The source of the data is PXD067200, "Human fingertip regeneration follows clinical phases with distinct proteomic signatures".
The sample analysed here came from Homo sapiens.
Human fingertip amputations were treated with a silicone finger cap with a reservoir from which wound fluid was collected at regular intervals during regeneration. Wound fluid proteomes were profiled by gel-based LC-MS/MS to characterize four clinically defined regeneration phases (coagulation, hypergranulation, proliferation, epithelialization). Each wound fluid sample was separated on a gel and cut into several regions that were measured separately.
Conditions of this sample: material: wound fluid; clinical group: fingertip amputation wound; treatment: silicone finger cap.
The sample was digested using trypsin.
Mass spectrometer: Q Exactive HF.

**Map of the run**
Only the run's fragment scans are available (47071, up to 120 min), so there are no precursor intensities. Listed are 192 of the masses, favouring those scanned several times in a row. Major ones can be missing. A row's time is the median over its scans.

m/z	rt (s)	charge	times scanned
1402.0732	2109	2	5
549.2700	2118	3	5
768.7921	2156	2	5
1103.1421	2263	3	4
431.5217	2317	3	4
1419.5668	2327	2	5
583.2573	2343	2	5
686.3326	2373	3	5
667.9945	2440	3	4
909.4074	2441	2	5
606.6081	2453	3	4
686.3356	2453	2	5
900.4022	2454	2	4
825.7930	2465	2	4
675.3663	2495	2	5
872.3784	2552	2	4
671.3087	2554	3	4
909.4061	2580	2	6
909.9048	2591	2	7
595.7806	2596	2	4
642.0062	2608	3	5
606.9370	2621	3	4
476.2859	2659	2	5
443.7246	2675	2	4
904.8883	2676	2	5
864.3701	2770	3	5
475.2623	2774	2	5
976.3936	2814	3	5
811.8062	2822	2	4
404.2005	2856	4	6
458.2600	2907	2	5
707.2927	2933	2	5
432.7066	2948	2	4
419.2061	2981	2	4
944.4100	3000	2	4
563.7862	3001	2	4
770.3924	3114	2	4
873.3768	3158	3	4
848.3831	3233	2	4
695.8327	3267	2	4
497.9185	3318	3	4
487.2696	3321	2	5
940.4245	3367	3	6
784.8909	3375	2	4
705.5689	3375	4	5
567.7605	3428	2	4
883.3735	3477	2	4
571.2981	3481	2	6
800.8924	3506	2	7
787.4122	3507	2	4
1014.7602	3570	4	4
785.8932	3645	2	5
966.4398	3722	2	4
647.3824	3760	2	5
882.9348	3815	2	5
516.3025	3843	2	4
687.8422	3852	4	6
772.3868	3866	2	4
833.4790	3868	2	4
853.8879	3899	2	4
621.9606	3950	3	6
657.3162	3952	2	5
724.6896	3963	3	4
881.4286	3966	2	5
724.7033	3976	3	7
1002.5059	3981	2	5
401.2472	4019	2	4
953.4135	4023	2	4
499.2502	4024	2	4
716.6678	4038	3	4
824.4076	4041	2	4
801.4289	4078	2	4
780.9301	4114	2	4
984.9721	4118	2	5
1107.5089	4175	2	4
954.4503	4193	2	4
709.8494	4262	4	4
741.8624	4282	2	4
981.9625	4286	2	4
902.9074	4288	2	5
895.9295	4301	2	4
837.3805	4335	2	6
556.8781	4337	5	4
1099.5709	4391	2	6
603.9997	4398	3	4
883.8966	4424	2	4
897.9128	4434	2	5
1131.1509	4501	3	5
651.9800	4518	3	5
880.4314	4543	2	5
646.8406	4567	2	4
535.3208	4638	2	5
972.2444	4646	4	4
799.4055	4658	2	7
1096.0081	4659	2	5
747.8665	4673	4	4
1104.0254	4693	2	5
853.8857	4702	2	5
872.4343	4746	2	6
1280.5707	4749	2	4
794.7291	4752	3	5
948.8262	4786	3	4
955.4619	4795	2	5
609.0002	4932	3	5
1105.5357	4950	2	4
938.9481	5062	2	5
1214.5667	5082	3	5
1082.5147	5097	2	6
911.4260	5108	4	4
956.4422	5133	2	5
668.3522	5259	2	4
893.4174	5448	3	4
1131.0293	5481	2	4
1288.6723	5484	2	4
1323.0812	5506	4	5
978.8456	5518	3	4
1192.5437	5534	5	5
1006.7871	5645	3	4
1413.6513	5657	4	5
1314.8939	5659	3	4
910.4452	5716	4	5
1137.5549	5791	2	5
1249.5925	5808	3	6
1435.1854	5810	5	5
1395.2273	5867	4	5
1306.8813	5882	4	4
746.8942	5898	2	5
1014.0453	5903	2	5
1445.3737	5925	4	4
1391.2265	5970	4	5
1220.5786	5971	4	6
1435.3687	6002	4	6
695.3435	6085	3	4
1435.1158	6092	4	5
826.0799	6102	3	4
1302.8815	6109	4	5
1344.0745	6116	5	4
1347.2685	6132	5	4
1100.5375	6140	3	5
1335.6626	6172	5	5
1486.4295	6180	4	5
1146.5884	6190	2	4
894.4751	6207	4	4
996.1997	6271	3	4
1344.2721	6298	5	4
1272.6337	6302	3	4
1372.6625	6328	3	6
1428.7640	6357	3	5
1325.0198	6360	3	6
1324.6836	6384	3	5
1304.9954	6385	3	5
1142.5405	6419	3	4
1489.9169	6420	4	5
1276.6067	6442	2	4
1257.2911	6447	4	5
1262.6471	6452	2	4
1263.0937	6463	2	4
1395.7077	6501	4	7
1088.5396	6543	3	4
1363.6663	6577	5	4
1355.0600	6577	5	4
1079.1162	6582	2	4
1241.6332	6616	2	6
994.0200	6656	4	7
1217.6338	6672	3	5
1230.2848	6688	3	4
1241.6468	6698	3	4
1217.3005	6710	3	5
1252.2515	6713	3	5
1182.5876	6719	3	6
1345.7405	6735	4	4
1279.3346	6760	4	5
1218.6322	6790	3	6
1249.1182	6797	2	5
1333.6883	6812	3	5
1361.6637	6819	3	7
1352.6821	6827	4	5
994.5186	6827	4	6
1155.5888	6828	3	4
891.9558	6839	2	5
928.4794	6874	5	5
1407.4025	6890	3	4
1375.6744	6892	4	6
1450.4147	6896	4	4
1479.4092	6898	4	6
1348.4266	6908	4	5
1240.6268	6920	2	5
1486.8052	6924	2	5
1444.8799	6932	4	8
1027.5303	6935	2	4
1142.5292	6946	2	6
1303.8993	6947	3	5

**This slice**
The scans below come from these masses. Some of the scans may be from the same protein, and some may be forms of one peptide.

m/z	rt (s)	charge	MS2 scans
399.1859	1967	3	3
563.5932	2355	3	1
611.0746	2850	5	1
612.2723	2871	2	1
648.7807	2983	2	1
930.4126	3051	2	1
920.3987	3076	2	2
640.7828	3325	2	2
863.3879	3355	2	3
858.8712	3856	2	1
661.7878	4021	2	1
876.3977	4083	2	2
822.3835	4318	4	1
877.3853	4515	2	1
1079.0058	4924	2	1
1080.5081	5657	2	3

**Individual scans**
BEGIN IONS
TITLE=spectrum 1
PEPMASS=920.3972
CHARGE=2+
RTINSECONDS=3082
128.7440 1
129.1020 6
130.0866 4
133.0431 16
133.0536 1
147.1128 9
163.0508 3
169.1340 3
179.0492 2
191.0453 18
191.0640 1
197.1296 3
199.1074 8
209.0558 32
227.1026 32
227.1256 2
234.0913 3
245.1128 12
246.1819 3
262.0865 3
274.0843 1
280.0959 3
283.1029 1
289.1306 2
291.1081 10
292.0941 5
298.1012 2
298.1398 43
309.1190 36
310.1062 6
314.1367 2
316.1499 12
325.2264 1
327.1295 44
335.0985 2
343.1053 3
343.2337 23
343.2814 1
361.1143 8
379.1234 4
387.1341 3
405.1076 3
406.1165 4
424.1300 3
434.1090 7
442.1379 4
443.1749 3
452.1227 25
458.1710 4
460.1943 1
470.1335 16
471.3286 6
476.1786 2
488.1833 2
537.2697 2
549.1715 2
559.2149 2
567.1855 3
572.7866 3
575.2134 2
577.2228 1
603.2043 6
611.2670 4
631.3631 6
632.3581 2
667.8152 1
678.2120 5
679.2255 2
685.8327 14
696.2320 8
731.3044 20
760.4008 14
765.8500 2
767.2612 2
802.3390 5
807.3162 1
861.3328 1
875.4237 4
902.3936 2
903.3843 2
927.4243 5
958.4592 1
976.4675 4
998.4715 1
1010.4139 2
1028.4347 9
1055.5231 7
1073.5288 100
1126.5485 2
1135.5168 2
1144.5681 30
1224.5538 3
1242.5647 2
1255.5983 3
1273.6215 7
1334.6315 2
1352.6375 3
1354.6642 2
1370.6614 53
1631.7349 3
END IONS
Putative peptide: EGTC[Carbamidomethyl]PEAPTDEC[Carbamidomethyl]KPVK + a sodium ion in place of a proton (+21.982 Da) (site open) [90%]
Ion assignments: 129.10 y1-18 | 130.09 y1-17 | 133.04 immonium C(cam) | 147.11 y1 | 169.13 internal PV-28 | 191.05 b2-18 | 197.13 internal PV | 199.11 internal PT | 209.06 b2 | 227.10 internal PE | 234.09 internal TC[Carbamidomethyl]-28 | 246.18 y2 | 262.09 internal TC[Carbamidomethyl] | 289.13 internal C[Carbamidomethyl]K | 292.09 b3-18 | 298.14 internal PEA | 310.11 b3 | 314.14 internal PTD | 343.23 y3 | 387.13 internal C[Carbamidomethyl]PE | 405.11 internal DEC[Carbamidomethyl] | 442.14 a4 | 443.17 internal PTDE | 452.12 b4-18 | 458.17 internal C[Carbamidomethyl]PEA | 470.13 b4 | 471.33 y4 | 488.18 internal TC[Carbamidomethyl]PE | 537.27 y9^2 | 549.17 b5-18 | 567.19 b5 | 572.79 y10^2 | 603.20 internal PTDEC[Carbamidomethyl] | 611.27 internal PEAPTD | 631.36 y5 | 678.21 b6-18 | 685.83 y12^2 | 696.23 b6 | 731.30 internal PTDEC[Carbamidomethyl]K | 760.40 y6 | 765.85 y13^2 | 767.26 b7 | 875.42 y7 | 958.46 y8-18 | 976.47 y8 | 1055.52 y9-18 | 1073.53 y9 | 1126.55 y10-18 | 1144.57 y10 | 1255.60 y11-18 | 1273.62 y11 | 1352.64 y12-18 | 1370.66 y12 | 1631.73 y14

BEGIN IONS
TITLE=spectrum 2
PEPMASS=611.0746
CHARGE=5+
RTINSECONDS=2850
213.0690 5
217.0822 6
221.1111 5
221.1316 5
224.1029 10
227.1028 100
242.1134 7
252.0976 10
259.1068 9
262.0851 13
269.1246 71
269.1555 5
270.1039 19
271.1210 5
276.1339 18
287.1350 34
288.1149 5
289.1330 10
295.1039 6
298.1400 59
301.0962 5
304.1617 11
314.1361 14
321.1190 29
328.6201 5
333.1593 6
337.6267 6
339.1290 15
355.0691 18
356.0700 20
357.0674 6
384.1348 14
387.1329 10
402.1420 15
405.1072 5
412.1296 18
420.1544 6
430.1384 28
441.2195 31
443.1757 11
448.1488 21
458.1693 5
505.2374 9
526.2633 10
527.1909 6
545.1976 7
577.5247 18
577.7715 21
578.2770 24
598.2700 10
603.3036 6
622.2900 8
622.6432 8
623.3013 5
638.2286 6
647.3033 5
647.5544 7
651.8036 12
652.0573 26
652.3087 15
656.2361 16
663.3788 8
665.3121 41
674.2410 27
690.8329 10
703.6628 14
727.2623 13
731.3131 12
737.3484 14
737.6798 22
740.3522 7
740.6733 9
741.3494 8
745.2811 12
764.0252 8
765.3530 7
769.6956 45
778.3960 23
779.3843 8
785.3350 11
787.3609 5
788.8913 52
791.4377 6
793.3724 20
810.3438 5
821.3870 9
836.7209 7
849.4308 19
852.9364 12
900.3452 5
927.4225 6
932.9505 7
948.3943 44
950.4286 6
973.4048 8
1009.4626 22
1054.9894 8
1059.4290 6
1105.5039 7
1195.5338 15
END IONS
Putative peptide: EGTC[Carbamidomethyl]PEAPTDEC[Carbamidomethyl]KPVK[Carbamidomethyl]WC[Carbamidomethyl]ALSHHER [90%]
Ion assignments: 217.08 internal TD | 221.11 y3^2 | 227.10 internal PE | 262.09 internal TC[Carbamidomethyl] | 270.10 b3-18 | 287.14 y2-17 | 288.11 b3 | 289.13 internal C[Carbamidomethyl]K | 298.14 internal PEA | 304.16 y2 | 314.14 internal PTD | 333.16 y5^2 | 387.13 internal C[Carbamidomethyl]PE | 405.11 internal DEC[Carbamidomethyl] | 420.15 a4 | 430.14 b4-18 | 441.22 y3 | 443.18 internal PTDE | 448.15 b4 | 458.17 internal C[Carbamidomethyl]PEA | 505.24 y8^2 | 526.26 y12^3 | 527.19 b5-18 | 545.20 b5 | 578.28 y4 | 598.27 y9^2 | 647.30 y5-18 | 656.24 b6-18 | 665.31 y5 | 674.24 b6 | 690.83 y10^2 | 703.66 y16^3 | 727.26 b7-18 | 737.35 y17^3 | 737.68 y17^3+i | 745.28 b7 | 769.70 y18^3 | 778.40 y6 | 788.89 y12^2 | 793.37 y19^3 | 849.43 y7 | 852.94 y13^2 | 932.95 y14^2 | 1009.46 y8 | 1054.99 y16^2 | 1105.50 y17^2 | 1195.53 y9

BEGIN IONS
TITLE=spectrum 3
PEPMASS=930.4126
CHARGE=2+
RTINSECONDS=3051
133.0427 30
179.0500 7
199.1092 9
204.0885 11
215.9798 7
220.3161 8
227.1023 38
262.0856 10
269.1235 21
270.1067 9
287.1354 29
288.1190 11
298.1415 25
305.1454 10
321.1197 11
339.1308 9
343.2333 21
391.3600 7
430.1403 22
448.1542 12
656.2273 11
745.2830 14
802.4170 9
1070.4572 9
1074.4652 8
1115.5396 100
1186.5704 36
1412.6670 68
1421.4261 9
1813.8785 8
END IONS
Putative peptide: EGTC[Carbamidomethyl]PEAPTDEC[Carbamidomethyl]K[Acetyl]PVK [40%]
Ion assignments: 133.04 immonium C(cam) | 199.11 internal PT | 227.10 internal PE | 262.09 internal TC[Carbamidomethyl] | 270.11 b3-18 | 288.12 b3 | 298.14 internal PEA | 343.23 y3 | 430.14 b4-18 | 448.15 b4 | 656.23 b6-18 | 745.28 b7 | 802.42 y6 | 1115.54 y9 | 1186.57 y10 | 1412.67 y12

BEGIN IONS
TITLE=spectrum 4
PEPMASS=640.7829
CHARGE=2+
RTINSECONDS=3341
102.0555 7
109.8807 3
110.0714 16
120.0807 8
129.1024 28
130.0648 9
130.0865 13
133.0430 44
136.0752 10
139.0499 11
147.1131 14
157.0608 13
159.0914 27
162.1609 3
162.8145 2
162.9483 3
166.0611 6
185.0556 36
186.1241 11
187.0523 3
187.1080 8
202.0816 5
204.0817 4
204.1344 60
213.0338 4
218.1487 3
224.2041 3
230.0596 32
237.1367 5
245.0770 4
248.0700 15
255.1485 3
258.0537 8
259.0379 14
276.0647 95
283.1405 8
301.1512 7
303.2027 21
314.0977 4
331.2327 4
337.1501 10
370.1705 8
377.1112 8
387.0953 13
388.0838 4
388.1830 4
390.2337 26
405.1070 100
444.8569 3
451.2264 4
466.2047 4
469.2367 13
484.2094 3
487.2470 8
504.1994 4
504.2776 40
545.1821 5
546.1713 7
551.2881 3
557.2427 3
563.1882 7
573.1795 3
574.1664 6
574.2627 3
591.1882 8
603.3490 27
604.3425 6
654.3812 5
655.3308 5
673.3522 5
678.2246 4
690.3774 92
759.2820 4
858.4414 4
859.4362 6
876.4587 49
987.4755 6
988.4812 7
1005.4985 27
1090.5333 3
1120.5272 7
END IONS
Putative peptide: C[Carbamidomethyl]DEWSVNSVGK [99%]
Ion assignments: 102.06 immonium E | 129.10 y1-18 | 130.09 y1-17 | 133.04 a1 | 147.11 y1 | 159.09 immonium W | 186.12 y2-18 | 187.11 y2-17 | 202.08 internal NS | 204.13 y2 | 245.08 internal DE | 248.07 a2 | 258.05 b2-18 | 276.06 b2 | 283.14 internal SVN-18 | 301.15 internal SVN | 303.20 y3 | 377.11 a3 | 387.10 b3-18 | 388.18 internal SVNS | 390.23 y4 | 405.11 b3 | 487.25 y5-17 | 504.28 y5 | 563.19 a4 | 573.18 b4-18 | 591.19 b4 | 603.35 y6 | 673.35 y7-17 | 678.22 b5 | 690.38 y7 | 759.28 b6-18 | 858.44 y8-18 | 859.44 y8-17 | 876.46 y8 | 988.48 y9-17 | 1005.50 y9 | 1120.53 y10

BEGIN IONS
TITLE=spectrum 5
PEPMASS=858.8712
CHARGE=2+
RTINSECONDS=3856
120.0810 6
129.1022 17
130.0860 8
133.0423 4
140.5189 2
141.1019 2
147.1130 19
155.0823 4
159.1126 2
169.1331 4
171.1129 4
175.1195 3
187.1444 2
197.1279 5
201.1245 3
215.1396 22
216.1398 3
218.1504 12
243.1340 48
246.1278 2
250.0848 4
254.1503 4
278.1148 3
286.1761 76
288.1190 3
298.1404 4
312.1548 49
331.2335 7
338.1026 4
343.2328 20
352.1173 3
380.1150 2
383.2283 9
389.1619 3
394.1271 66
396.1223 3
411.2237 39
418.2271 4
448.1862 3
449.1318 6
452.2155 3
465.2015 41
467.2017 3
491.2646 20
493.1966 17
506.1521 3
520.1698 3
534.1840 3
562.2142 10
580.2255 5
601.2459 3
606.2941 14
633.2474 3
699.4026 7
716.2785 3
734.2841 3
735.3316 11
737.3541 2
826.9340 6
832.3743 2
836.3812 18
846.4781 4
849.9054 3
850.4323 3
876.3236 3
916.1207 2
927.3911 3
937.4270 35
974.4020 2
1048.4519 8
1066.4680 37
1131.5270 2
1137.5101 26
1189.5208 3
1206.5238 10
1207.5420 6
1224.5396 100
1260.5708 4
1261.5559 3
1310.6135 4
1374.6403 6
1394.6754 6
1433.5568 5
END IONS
Putative peptide: IEC[Trioxidation]VSAETTEDC[Carbamidomethyl]IAK [90%]
Ion assignments: 129.10 y1-18 | 130.09 y1-17 | 133.04 immonium C(cam) | 147.11 y1 | 201.12 y2-17 | 215.14 a2 | 218.15 y2 | 243.13 b2 | 288.12 internal SAE | 331.23 y3 | 338.10 internal C[Trioxidation]VS | 380.12 internal EC[Trioxidation]V | 394.13 b3 | 465.20 a4 | 491.26 y4 | 493.20 b4 | 506.15 internal TEDC[Carbamidomethyl] | 562.21 b5-18 | 580.23 b5 | 606.29 y5 | 633.25 b6-18 | 735.33 y6 | 836.38 y7 | 937.43 y8 | 1048.45 y9-18 | 1066.47 y9 | 1137.51 y10 | 1206.52 y11-18 | 1224.54 y11

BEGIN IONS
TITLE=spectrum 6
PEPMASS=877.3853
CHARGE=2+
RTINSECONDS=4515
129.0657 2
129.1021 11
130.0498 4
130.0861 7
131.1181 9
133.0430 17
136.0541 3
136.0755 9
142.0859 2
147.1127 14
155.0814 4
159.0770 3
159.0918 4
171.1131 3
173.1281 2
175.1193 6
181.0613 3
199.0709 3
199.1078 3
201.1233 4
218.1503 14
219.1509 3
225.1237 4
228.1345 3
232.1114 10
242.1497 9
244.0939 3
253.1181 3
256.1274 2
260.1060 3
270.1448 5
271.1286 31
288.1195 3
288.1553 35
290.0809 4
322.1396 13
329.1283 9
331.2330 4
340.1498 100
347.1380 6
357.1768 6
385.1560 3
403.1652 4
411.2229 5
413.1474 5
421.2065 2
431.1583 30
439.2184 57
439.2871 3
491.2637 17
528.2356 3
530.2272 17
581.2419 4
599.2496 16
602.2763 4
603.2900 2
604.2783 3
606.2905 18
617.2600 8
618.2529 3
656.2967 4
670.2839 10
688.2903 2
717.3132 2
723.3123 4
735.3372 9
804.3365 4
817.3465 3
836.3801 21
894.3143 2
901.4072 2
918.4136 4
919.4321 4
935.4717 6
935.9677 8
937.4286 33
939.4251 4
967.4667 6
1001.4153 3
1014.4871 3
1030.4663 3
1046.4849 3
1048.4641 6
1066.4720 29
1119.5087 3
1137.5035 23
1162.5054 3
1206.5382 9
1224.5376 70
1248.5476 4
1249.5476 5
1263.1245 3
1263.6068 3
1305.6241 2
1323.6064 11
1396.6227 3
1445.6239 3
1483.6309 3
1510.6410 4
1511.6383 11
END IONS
Compared with scan 5, this peptide measures about 37.03 Da heavier. Recurring here: that scan's y4, y5, y6, y7, y8, y9, y10 and y11. Moved by the same mass: scan 5's b3 to 431.16, b4 to 530.23, b5 to 617.26.
Putative peptide: [Formyl]-IEC[Carbamidomethyl]VSAETTEDC[Carbamidomethyl]IAK [80%]
Ion assignments: 129.10 y1-18 | 130.09 y1-17 | 133.04 immonium C(cam) | 142.09 b1 | 147.11 y1 | 159.08 internal SA | 201.12 y2-17 | 218.15 y2 | 219.15 y2+i | 232.11 internal C[Carbamidomethyl]V-28 | 253.12 b2-18 | 260.11 internal C[Carbamidomethyl]V | 271.13 b2 | 288.12 internal SAE | 290.08 internal EC[Carbamidomethyl] | 329.13 internal C[Carbamidomethyl]VS-18 | 331.23 y3 | 347.14 internal C[Carbamidomethyl]VS | 403.17 a3 | 413.15 b3-18 | 431.16 b3 | 491.26 y4 | 530.23 b4 | 599.25 b5-18 | 606.29 y5 | 617.26 b5 | 670.28 b6-18 | 688.29 b6 | 735.34 y6 | 836.38 y7 | 937.43 y8 | 1001.42 b9-18 | 1048.46 y9-18 | 1066.47 y9 | 1137.50 y10 | 1206.54 y11-18 | 1224.54 y11 | 1323.61 y12 | 1483.63 y13

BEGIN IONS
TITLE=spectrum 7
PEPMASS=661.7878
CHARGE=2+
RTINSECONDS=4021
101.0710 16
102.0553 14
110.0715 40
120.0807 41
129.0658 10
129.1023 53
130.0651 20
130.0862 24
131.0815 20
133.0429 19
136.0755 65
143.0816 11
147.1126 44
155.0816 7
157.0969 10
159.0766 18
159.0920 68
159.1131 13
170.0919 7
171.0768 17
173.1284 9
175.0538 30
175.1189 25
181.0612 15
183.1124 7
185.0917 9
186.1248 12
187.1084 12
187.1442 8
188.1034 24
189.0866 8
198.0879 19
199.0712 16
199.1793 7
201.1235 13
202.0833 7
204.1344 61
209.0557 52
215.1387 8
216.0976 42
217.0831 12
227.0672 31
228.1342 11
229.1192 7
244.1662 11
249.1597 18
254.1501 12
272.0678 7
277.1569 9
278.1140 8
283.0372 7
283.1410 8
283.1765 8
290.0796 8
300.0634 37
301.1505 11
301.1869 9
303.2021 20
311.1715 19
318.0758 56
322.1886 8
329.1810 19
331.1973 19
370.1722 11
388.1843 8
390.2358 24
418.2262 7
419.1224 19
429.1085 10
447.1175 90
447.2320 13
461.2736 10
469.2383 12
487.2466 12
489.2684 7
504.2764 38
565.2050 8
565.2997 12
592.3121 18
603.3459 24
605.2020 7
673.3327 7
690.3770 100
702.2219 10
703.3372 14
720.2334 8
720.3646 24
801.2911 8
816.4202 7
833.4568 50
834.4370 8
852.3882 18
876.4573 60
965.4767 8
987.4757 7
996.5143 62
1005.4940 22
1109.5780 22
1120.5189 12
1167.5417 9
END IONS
Relative to scan 4, the neutral mass is about 42.01 Da heavier. The peaks in common include scan 4's y3, y4, y5, y6, y7, y8, y9 and y10. Moved by the same mass: that scan's b2 to 318.08, b3 to 447.12, b5 to 720.23.
Putative peptide: [Acetyl]-C[Carbamidomethyl]DEWSVNSVGK [90%]
Ion assignments: 102.06 immonium E | 129.10 y1-18 | 130.09 y1-17 | 133.04 immonium C(cam) | 147.11 y1 | 159.09 immonium W | 175.05 a1 | 186.12 y2-18 | 187.11 y2-17 | 204.13 y2 | 283.14 internal SVN-18 | 290.08 a2 | 300.06 b2-18 | 301.15 internal SVN | 303.20 y3 | 318.08 b2 | 388.18 internal SVNS | 390.24 y4 | 419.12 a3 | 429.11 b3-18 | 447.12 b3 | 487.25 y5-17 | 504.28 y5 | 603.35 y6 | 690.38 y7 | 702.22 b5-18 | 720.23 b5 | 801.29 b6-18 | 876.46 y8 | 1005.49 y9 | 1120.52 y10

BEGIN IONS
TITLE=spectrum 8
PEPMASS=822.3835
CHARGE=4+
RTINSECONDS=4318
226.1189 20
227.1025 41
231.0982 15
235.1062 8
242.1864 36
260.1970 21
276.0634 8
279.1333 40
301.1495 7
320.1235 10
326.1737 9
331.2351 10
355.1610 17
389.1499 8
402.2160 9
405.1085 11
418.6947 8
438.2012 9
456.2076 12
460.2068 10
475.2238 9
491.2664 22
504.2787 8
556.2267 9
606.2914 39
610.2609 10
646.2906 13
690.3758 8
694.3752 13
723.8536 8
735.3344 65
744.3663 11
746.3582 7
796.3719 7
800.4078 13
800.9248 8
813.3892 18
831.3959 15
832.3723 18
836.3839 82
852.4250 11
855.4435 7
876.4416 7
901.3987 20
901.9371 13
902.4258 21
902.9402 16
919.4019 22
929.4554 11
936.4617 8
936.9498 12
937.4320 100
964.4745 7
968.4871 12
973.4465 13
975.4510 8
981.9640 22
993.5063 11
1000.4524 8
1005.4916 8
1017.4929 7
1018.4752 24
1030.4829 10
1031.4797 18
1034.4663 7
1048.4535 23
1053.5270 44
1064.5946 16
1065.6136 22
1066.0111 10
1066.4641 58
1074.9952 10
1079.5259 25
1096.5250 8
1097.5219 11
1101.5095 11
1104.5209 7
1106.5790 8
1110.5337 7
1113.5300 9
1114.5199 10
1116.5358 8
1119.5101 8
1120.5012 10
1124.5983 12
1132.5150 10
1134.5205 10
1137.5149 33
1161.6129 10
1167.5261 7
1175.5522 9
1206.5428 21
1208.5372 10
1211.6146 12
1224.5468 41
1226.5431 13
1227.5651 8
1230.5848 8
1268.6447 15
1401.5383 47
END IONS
Putative peptide: LKC[Carbamidomethyl]DEWSVNSVGK[Carboxymethyl]IEC[Carbamidomethyl]VSAETTEDC[Carbamidomethyl]IAK [35%]
Ion assignments: 231.10 internal ET | 242.19 b2 | 276.06 internal C[Carbamidomethyl]D | 301.15 internal SVN | 331.24 y3 | 389.15 internal EC[Carbamidomethyl]V | 402.22 b3 | 405.11 internal C[Carbamidomethyl]DE | 418.69 y7^2 | 460.21 b7^2 | 491.27 y4 | 606.29 y5 | 646.29 b5 | 735.33 y6 | 832.37 b6 | 836.38 y7 | 901.40 b7-18 | 902.43 b15^2 | 919.40 b7 | 937.43 y8 | 973.45 b16-18^2 | 1000.45 b8-18 | 1018.48 b8 | 1034.47 y18^2 | 1048.45 y9-18 | 1066.46 y9 | 1104.52 a9 | 1114.52 b9-18 | 1119.51 y10-18 | 1120.50 y10-17 | 1132.52 b9 | 1137.51 y10 | 1175.55 b20^2 | 1206.54 y11-18 | 1224.55 y11

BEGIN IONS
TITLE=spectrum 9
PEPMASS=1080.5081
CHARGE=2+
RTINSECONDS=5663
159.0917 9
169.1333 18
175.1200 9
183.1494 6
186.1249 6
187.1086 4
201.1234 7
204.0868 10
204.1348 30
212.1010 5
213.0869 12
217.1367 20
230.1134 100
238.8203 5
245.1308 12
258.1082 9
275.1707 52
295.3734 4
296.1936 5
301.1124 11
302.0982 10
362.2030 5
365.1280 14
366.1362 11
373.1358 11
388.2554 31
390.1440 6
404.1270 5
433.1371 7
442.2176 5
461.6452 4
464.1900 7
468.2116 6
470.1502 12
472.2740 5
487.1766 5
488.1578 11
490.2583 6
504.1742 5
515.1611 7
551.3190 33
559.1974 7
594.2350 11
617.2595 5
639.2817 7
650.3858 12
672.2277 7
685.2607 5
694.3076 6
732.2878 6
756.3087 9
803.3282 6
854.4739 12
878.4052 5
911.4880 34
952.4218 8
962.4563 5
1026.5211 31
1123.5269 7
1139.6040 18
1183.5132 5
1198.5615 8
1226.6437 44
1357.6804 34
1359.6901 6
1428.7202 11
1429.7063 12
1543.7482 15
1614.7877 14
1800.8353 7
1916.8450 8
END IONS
Putative peptide: IMN[Deamidated]GEADAMSLDGGFVYIAGK [98%]
Ion assignments: 186.12 y2-18 | 187.11 y2-17 | 201.12 internal SL | 204.13 y2 | 217.14 a2 | 245.13 b2 | 258.11 internal GEA | 275.17 y3 | 302.10 internal N[Deamidated]GE | 373.14 internal N[Deamidated]GEA | 388.26 y4 | 433.14 internal MN[Deamidated]GE | 551.32 y5 | 617.26 b6 | 650.39 y6 | 732.29 b7 | 803.33 b8 | 854.47 y8 | 911.49 y9 | 1026.52 y10 | 1139.60 y11 | 1226.64 y12 | 1357.68 y13 | 1428.72 y14 | 1543.75 y15 | 1614.79 y16 | 1800.84 y18

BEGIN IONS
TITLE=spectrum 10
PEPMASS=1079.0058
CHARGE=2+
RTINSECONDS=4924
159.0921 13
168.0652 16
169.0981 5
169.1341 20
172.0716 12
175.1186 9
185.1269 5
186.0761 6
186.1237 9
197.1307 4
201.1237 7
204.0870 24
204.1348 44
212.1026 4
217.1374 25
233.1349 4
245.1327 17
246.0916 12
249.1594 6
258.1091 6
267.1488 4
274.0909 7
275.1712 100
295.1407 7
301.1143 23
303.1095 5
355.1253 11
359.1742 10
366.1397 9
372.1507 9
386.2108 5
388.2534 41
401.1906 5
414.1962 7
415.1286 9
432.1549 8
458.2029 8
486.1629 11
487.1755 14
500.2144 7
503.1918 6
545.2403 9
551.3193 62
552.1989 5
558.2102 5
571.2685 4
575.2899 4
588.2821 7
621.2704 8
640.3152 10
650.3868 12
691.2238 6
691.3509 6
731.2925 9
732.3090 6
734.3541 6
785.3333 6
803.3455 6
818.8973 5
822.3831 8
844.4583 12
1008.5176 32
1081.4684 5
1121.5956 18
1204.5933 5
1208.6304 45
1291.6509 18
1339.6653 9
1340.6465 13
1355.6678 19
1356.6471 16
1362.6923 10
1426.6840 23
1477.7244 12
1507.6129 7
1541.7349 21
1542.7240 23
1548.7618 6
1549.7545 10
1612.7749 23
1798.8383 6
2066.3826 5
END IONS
Relative to scan 9, the neutral mass is about 3.00 Da lighter. The peaks in common include scan 9's b2, y2, y3, y4, y5 and y6.
Putative peptide: IMNGEADAM[Oxidation]SLD[Dehydrated]GGFVYIAGK [85%]
Ion assignments: 172.07 internal NG | 185.13 internal IA | 186.12 y2-18 | 201.12 internal SL | 204.13 y2 | 217.14 a2 | 245.13 b2 | 246.09 internal MN | 258.11 internal GEA | 275.17 y3 | 301.11 internal NGE | 303.11 internal MNG | 359.17 b3 | 372.15 internal NGEA | 388.25 y4 | 432.15 internal MNGE | 545.24 b5 | 551.32 y5 | 650.39 y6 | 731.29 b7 | 1008.52 y10 | 1121.60 y11 | 1208.63 y12 | 1355.67 y13 | 1426.68 y14 | 1477.72 y15-64 | 1507.61 b15 | 1541.73 y15 | 1548.76 y16-64 | 1549.75 y16-64+i | 1612.77 y16 | 1798.84 y18

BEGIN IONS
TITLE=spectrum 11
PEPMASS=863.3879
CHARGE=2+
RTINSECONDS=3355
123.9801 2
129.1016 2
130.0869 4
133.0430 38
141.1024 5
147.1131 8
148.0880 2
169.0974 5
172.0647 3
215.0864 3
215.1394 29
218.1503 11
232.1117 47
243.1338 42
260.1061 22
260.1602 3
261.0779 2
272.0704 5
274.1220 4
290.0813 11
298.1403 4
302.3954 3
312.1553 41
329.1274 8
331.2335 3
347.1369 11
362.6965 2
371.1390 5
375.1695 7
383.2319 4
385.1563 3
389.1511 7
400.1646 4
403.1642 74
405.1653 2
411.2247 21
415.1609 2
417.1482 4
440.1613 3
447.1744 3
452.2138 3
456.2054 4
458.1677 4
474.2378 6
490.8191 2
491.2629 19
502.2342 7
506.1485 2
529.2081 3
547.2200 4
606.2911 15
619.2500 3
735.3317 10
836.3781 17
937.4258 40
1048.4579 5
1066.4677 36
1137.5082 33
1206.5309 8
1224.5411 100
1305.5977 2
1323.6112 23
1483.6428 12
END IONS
Against scan 5, the neutral mass is about 9.03 Da heavier. Shared peaks include that scan's y4, y5, y6, y7, y8, y9, y10 and y11. Shifted by that mass: scan 5's b3 to 403.16, b4 to 502.23.
Putative peptide: IEC[Carbamidomethyl]VSAETTEDC[Carbamidomethyl]IAK [99%]
Ion assignments: 129.10 y1-18 | 130.09 y1-17 | 133.04 immonium C(cam) | 147.11 y1 | 215.14 a2 | 218.15 y2 | 232.11 internal C[Carbamidomethyl]V-28 | 243.13 b2 | 260.11 internal C[Carbamidomethyl]V | 272.07 internal EC[Carbamidomethyl]-18 | 274.12 internal C[Carbamidomethyl]I | 290.08 internal EC[Carbamidomethyl] | 329.13 internal C[Carbamidomethyl]VS-18 | 331.23 y3 | 347.14 internal C[Carbamidomethyl]VS | 371.14 internal EC[Carbamidomethyl]V-18 | 375.17 a3 | 385.16 b3-18 | 389.15 internal EC[Carbamidomethyl]V | 403.16 b3 | 447.17 internal TTED | 474.24 y4-17 | 491.26 y4 | 502.23 b4 | 606.29 y5 | 735.33 y6 | 836.38 y7 | 937.43 y8 | 1048.46 y9-18 | 1066.47 y9 | 1137.51 y10 | 1206.53 y11-18 | 1224.54 y11 | 1305.60 y12-18 | 1323.61 y12 | 1483.64 y13

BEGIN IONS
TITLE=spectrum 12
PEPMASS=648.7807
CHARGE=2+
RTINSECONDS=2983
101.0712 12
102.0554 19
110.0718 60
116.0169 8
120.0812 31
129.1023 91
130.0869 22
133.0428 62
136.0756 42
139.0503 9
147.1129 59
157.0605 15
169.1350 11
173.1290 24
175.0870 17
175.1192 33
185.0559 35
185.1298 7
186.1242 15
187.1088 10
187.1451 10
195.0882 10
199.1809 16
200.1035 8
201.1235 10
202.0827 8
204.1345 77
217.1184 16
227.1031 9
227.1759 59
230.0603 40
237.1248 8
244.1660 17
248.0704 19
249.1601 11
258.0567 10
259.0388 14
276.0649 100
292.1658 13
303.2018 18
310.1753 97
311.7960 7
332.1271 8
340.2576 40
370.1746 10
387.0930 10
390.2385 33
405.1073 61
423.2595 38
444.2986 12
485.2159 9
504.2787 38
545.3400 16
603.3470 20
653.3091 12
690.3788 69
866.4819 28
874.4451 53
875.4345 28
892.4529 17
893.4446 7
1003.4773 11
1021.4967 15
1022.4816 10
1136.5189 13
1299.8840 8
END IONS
Compared with scan 4, this peptide measures about 16.00 Da heavier. The peaks in common include that scan's b3, y1, y2, y3, y4, y5, y6 and y7. Moved by the same mass: that scan's y8 to 892.45, y9 to 1021.50, y10 to 1136.52.
Putative peptide: C[Carbamidomethyl]DEW[Oxidation]SVNSVGK [90%]
Ion assignments: 102.06 immonium E | 129.10 y1-18 | 130.09 y1-17 | 133.04 a1 | 147.11 y1 | 186.12 y2-18 | 187.11 y2-17 | 202.08 internal NS | 204.13 y2 | 248.07 a2 | 258.06 b2-18 | 276.06 b2 | 303.20 y3 | 332.13 internal EW[Oxidation] | 387.09 b3-18 | 390.24 y4 | 405.11 b3 | 504.28 y5 | 603.35 y6 | 690.38 y7 | 874.45 y8-18 | 875.43 y8-17 | 892.45 y8 | 1003.48 y9-18 | 1021.50 y9 | 1136.52 y10

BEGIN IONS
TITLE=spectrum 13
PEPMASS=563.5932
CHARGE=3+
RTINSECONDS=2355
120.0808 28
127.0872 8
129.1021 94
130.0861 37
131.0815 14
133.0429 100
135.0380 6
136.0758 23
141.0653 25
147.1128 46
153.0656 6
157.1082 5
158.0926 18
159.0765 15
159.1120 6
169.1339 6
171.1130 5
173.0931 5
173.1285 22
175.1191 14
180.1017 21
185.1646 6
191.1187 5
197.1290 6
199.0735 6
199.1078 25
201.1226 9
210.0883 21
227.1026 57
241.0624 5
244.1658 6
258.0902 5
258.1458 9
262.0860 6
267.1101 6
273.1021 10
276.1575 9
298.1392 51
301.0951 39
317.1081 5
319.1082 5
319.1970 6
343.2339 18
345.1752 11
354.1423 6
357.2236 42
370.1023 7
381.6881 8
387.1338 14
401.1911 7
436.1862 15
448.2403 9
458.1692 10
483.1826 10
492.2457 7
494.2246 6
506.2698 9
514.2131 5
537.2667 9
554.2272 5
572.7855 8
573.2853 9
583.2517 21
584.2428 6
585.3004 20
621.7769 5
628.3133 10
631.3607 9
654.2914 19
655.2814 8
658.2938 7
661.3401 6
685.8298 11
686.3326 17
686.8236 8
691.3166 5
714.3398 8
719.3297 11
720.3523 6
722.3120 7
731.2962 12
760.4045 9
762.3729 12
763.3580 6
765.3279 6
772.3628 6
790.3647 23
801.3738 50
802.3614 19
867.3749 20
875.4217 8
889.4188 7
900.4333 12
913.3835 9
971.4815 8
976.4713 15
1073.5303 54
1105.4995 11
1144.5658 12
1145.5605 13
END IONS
Relative to scan 1, the neutral mass is about 151.02 Da lighter. Recurring here: scan 1's y6, y7, y8, y9, y9^2, y10, y10^2 and y12^2. Moved by the same mass: scan 1's b4 to 319.11 (b3 here).
Putative peptide: GTC[Carbamidomethyl]PEAPTDEC[Carbamidomethyl]KPVK [99%]
Ion assignments: 129.10 y1-18 | 130.09 y1-17 | 131.08 a2 | 133.04 immonium C(cam) | 141.07 b2-18 | 147.11 y1 | 159.08 b2 | 298.14 internal PEA | 301.10 b3-18 | 319.11 b3 | 343.23 y3 | 387.13 internal C[Carbamidomethyl]PE | 458.17 internal C[Carbamidomethyl]PEA | 537.27 y9^2 | 572.79 y10^2 | 573.29 y10^2+i | 628.31 y11-18^2 | 631.36 y5 | 685.83 y12^2 | 686.33 y12^2+i | 760.40 y6 | 875.42 y7 | 976.47 y8 | 1073.53 y9 | 1144.57 y10 | 1145.56 y10+i

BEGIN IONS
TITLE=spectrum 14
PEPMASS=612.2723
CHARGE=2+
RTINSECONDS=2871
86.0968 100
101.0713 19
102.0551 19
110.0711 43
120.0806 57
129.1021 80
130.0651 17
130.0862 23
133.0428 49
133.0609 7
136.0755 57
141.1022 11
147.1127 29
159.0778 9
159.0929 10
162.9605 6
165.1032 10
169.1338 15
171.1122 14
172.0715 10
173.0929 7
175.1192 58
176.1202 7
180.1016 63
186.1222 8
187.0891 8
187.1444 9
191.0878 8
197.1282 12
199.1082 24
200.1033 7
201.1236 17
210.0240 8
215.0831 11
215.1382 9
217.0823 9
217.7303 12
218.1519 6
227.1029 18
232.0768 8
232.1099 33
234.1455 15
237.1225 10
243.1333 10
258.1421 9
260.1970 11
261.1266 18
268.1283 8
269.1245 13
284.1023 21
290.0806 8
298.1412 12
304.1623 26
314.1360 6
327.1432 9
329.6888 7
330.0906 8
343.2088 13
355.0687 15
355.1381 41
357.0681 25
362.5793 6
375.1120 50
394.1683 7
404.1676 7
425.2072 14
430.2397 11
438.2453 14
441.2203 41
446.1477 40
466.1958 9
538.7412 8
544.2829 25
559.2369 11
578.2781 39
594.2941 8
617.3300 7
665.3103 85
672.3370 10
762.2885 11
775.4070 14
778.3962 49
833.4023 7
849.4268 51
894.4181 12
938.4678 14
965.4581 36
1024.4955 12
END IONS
Against scan 2, this peptide measures about 1827.81 Da lighter. Shared peaks include scan 2's y2, y3, y4, y5, y6 and y7.
Putative peptide: [Formyl]-WC[Carbamidomethyl]ALSHHER [90%]
Ion assignments: 86.10 immonium L/I | 102.06 immonium E | 110.07 immonium H | 133.04 immonium C(cam) | 159.09 immonium W | 175.12 y1 | 176.12 y1+i | 187.09 a1 | 215.08 b1 | 304.16 y2 | 375.11 b2 | 404.17 internal HHE | 441.22 y3 | 446.15 b3 | 559.24 b4 | 578.28 y4 | 665.31 y5 | 778.40 y6 | 849.43 y7

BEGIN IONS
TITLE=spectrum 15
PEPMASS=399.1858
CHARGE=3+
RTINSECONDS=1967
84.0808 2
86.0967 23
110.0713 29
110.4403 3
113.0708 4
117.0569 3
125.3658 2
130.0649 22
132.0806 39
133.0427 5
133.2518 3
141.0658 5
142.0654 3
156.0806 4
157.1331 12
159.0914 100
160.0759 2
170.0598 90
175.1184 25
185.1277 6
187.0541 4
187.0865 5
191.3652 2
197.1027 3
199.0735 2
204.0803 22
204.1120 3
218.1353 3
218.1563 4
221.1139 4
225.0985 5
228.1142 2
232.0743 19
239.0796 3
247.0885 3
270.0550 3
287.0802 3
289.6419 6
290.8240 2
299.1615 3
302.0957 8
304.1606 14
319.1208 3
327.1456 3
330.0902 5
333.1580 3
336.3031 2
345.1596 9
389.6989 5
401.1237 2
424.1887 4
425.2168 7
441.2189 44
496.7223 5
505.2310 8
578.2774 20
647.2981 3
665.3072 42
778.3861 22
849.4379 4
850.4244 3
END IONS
Compared with scan 14, this peptide measures about 27.99 Da lighter. Recurring here: scan 14's y1, y2, y3, y4, y5, y6 and y7.
Putative peptide: WC[Carbamidomethyl]ALSHHER [99%]
Ion assignments: 86.10 immonium L/I | 110.07 immonium H | 133.04 immonium C(cam) | 157.13 internal AL-28 | 159.09 immonium W | 175.12 y1 | 185.13 internal AL | 197.10 internal SH-28 | 204.08 internal C[Carbamidomethyl]A-28 | 221.11 y3^2 | 225.10 internal SH | 232.07 internal C[Carbamidomethyl]A | 289.64 y4^2 | 304.16 y2 | 319.12 a2 | 333.16 y5^2 | 345.16 internal C[Carbamidomethyl]AL | 389.70 y6^2 | 424.19 y3-17 | 425.22 y7^2 | 441.22 y3 | 496.72 y8-17^2 | 505.23 y8^2 | 578.28 y4 | 647.30 y5-18 | 665.31 y5 | 778.39 y6 | 849.44 y7

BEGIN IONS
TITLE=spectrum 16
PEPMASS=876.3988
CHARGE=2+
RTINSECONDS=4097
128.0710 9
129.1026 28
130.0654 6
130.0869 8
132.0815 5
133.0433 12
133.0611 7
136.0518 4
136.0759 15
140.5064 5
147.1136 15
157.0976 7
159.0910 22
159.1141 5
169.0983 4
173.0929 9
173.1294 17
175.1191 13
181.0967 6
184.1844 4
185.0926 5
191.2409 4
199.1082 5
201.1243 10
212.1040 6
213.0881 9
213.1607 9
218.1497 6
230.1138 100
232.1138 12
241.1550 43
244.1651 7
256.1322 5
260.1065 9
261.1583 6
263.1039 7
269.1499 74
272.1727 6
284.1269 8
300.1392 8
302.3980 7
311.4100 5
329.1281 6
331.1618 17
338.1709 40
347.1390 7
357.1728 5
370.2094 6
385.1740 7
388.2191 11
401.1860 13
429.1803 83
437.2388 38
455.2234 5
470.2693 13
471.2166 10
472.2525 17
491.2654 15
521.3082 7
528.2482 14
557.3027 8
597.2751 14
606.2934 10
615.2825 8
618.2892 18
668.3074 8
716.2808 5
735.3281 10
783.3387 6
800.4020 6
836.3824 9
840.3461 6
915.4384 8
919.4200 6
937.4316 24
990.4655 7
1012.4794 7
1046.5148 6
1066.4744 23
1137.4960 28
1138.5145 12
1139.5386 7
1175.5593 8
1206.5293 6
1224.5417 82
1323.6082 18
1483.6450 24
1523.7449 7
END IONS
Relative to scan 11, the neutral mass is about 26.02 Da heavier. Shared peaks include that scan's y6, y7, y8, y9, y10, y11, y12 and y13. Shifted by that mass: that scan's b2 to 269.15, b3 to 429.18, b4 to 528.25.
Putative peptide: [Delta:H(2)C(2)]-IEC[Carbamidomethyl]VSAETTEDC[Carbamidomethyl]IAK [85%]
Ion assignments: 129.10 y1-18 | 130.09 y1-17 | 133.04 immonium C(cam) | 147.11 y1 | 201.12 y2-17 | 218.15 y2 | 232.11 internal C[Carbamidomethyl]V-28 | 241.16 a2 | 260.11 internal C[Carbamidomethyl]V | 269.15 b2 | 329.13 internal C[Carbamidomethyl]VS-18 | 347.14 internal C[Carbamidomethyl]VS | 401.19 a3 | 429.18 b3 | 491.27 y4 | 528.25 b4 | 597.28 b5-18 | 606.29 y5 | 615.28 b5 | 668.31 b6-18 | 735.33 y6 | 836.38 y7 | 919.42 y8-18 | 937.43 y8 | 1066.47 y9 | 1137.50 y10 | 1206.53 y11-18 | 1224.54 y11 | 1323.61 y12 | 1483.65 y13

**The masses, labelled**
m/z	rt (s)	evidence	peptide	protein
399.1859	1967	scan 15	WC[Carbamidomethyl]ALSHHER	TF
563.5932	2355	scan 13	GTC[Carbamidomethyl]PEAPTDEC[Carbamidomethyl]KPVK	TF
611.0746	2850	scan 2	EGTC[Carbamidomethyl]PEAPTDEC[Carbamidomethyl]KPVK[Carbamidomethyl]WC[Carbamidomethyl]ALSHHER	TF
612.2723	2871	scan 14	[Formyl]-WC[Carbamidomethyl]ALSHHER	TF
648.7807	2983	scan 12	C[Carbamidomethyl]DEW[Oxidation]SVNSVGK	TF
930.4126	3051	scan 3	EGTC[Carbamidomethyl]PEAPTDEC[Carbamidomethyl]K[Acetyl]PVK (only a guess)	TF, if the peptide is right
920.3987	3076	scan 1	EGTC[Carbamidomethyl]PEAPTDEC[Carbamidomethyl]KPVK plus a sodium ion in place of a proton (+21.982 Da), site not determined	TF
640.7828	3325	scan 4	C[Carbamidomethyl]DEWSVNSVGK	TF
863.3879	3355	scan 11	IEC[Carbamidomethyl]VSAETTEDC[Carbamidomethyl]IAK	TF
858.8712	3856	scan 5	IEC[Trioxidation]VSAETTEDC[Carbamidomethyl]IAK	TF
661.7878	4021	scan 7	[Acetyl]-C[Carbamidomethyl]DEWSVNSVGK	TF
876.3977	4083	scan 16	[Delta:H(2)C(2)]-IEC[Carbamidomethyl]VSAETTEDC[Carbamidomethyl]IAK	TF
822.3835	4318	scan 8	LKC[Carbamidomethyl]DEWSVNSVGK[Carboxymethyl]IEC[Carbamidomethyl]VSAETTEDC[Carbamidomethyl]IAK (only a guess)	TF, if the peptide is right
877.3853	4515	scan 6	[Formyl]-IEC[Carbamidomethyl]VSAETTEDC[Carbamidomethyl]IAK (uncertain)	TF, if the peptide is right
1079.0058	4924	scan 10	IMNGEADAM[Oxidation]SLD[Dehydrated]GGFVYIAGK	TF
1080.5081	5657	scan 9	IMN[Deamidated]GEADAMSLDGGFVYIAGK	TF

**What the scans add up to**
- Scans 1, 2, 4, 5, 7, 9, 10, 11, 12, 13, 14, 15 and 16: 7 peptides of Serotransferrin (TF, P02787). These scans cover residues 347-371 and 374-420 of its 698 residues. Scans 3, 6 and 8 may belong here too.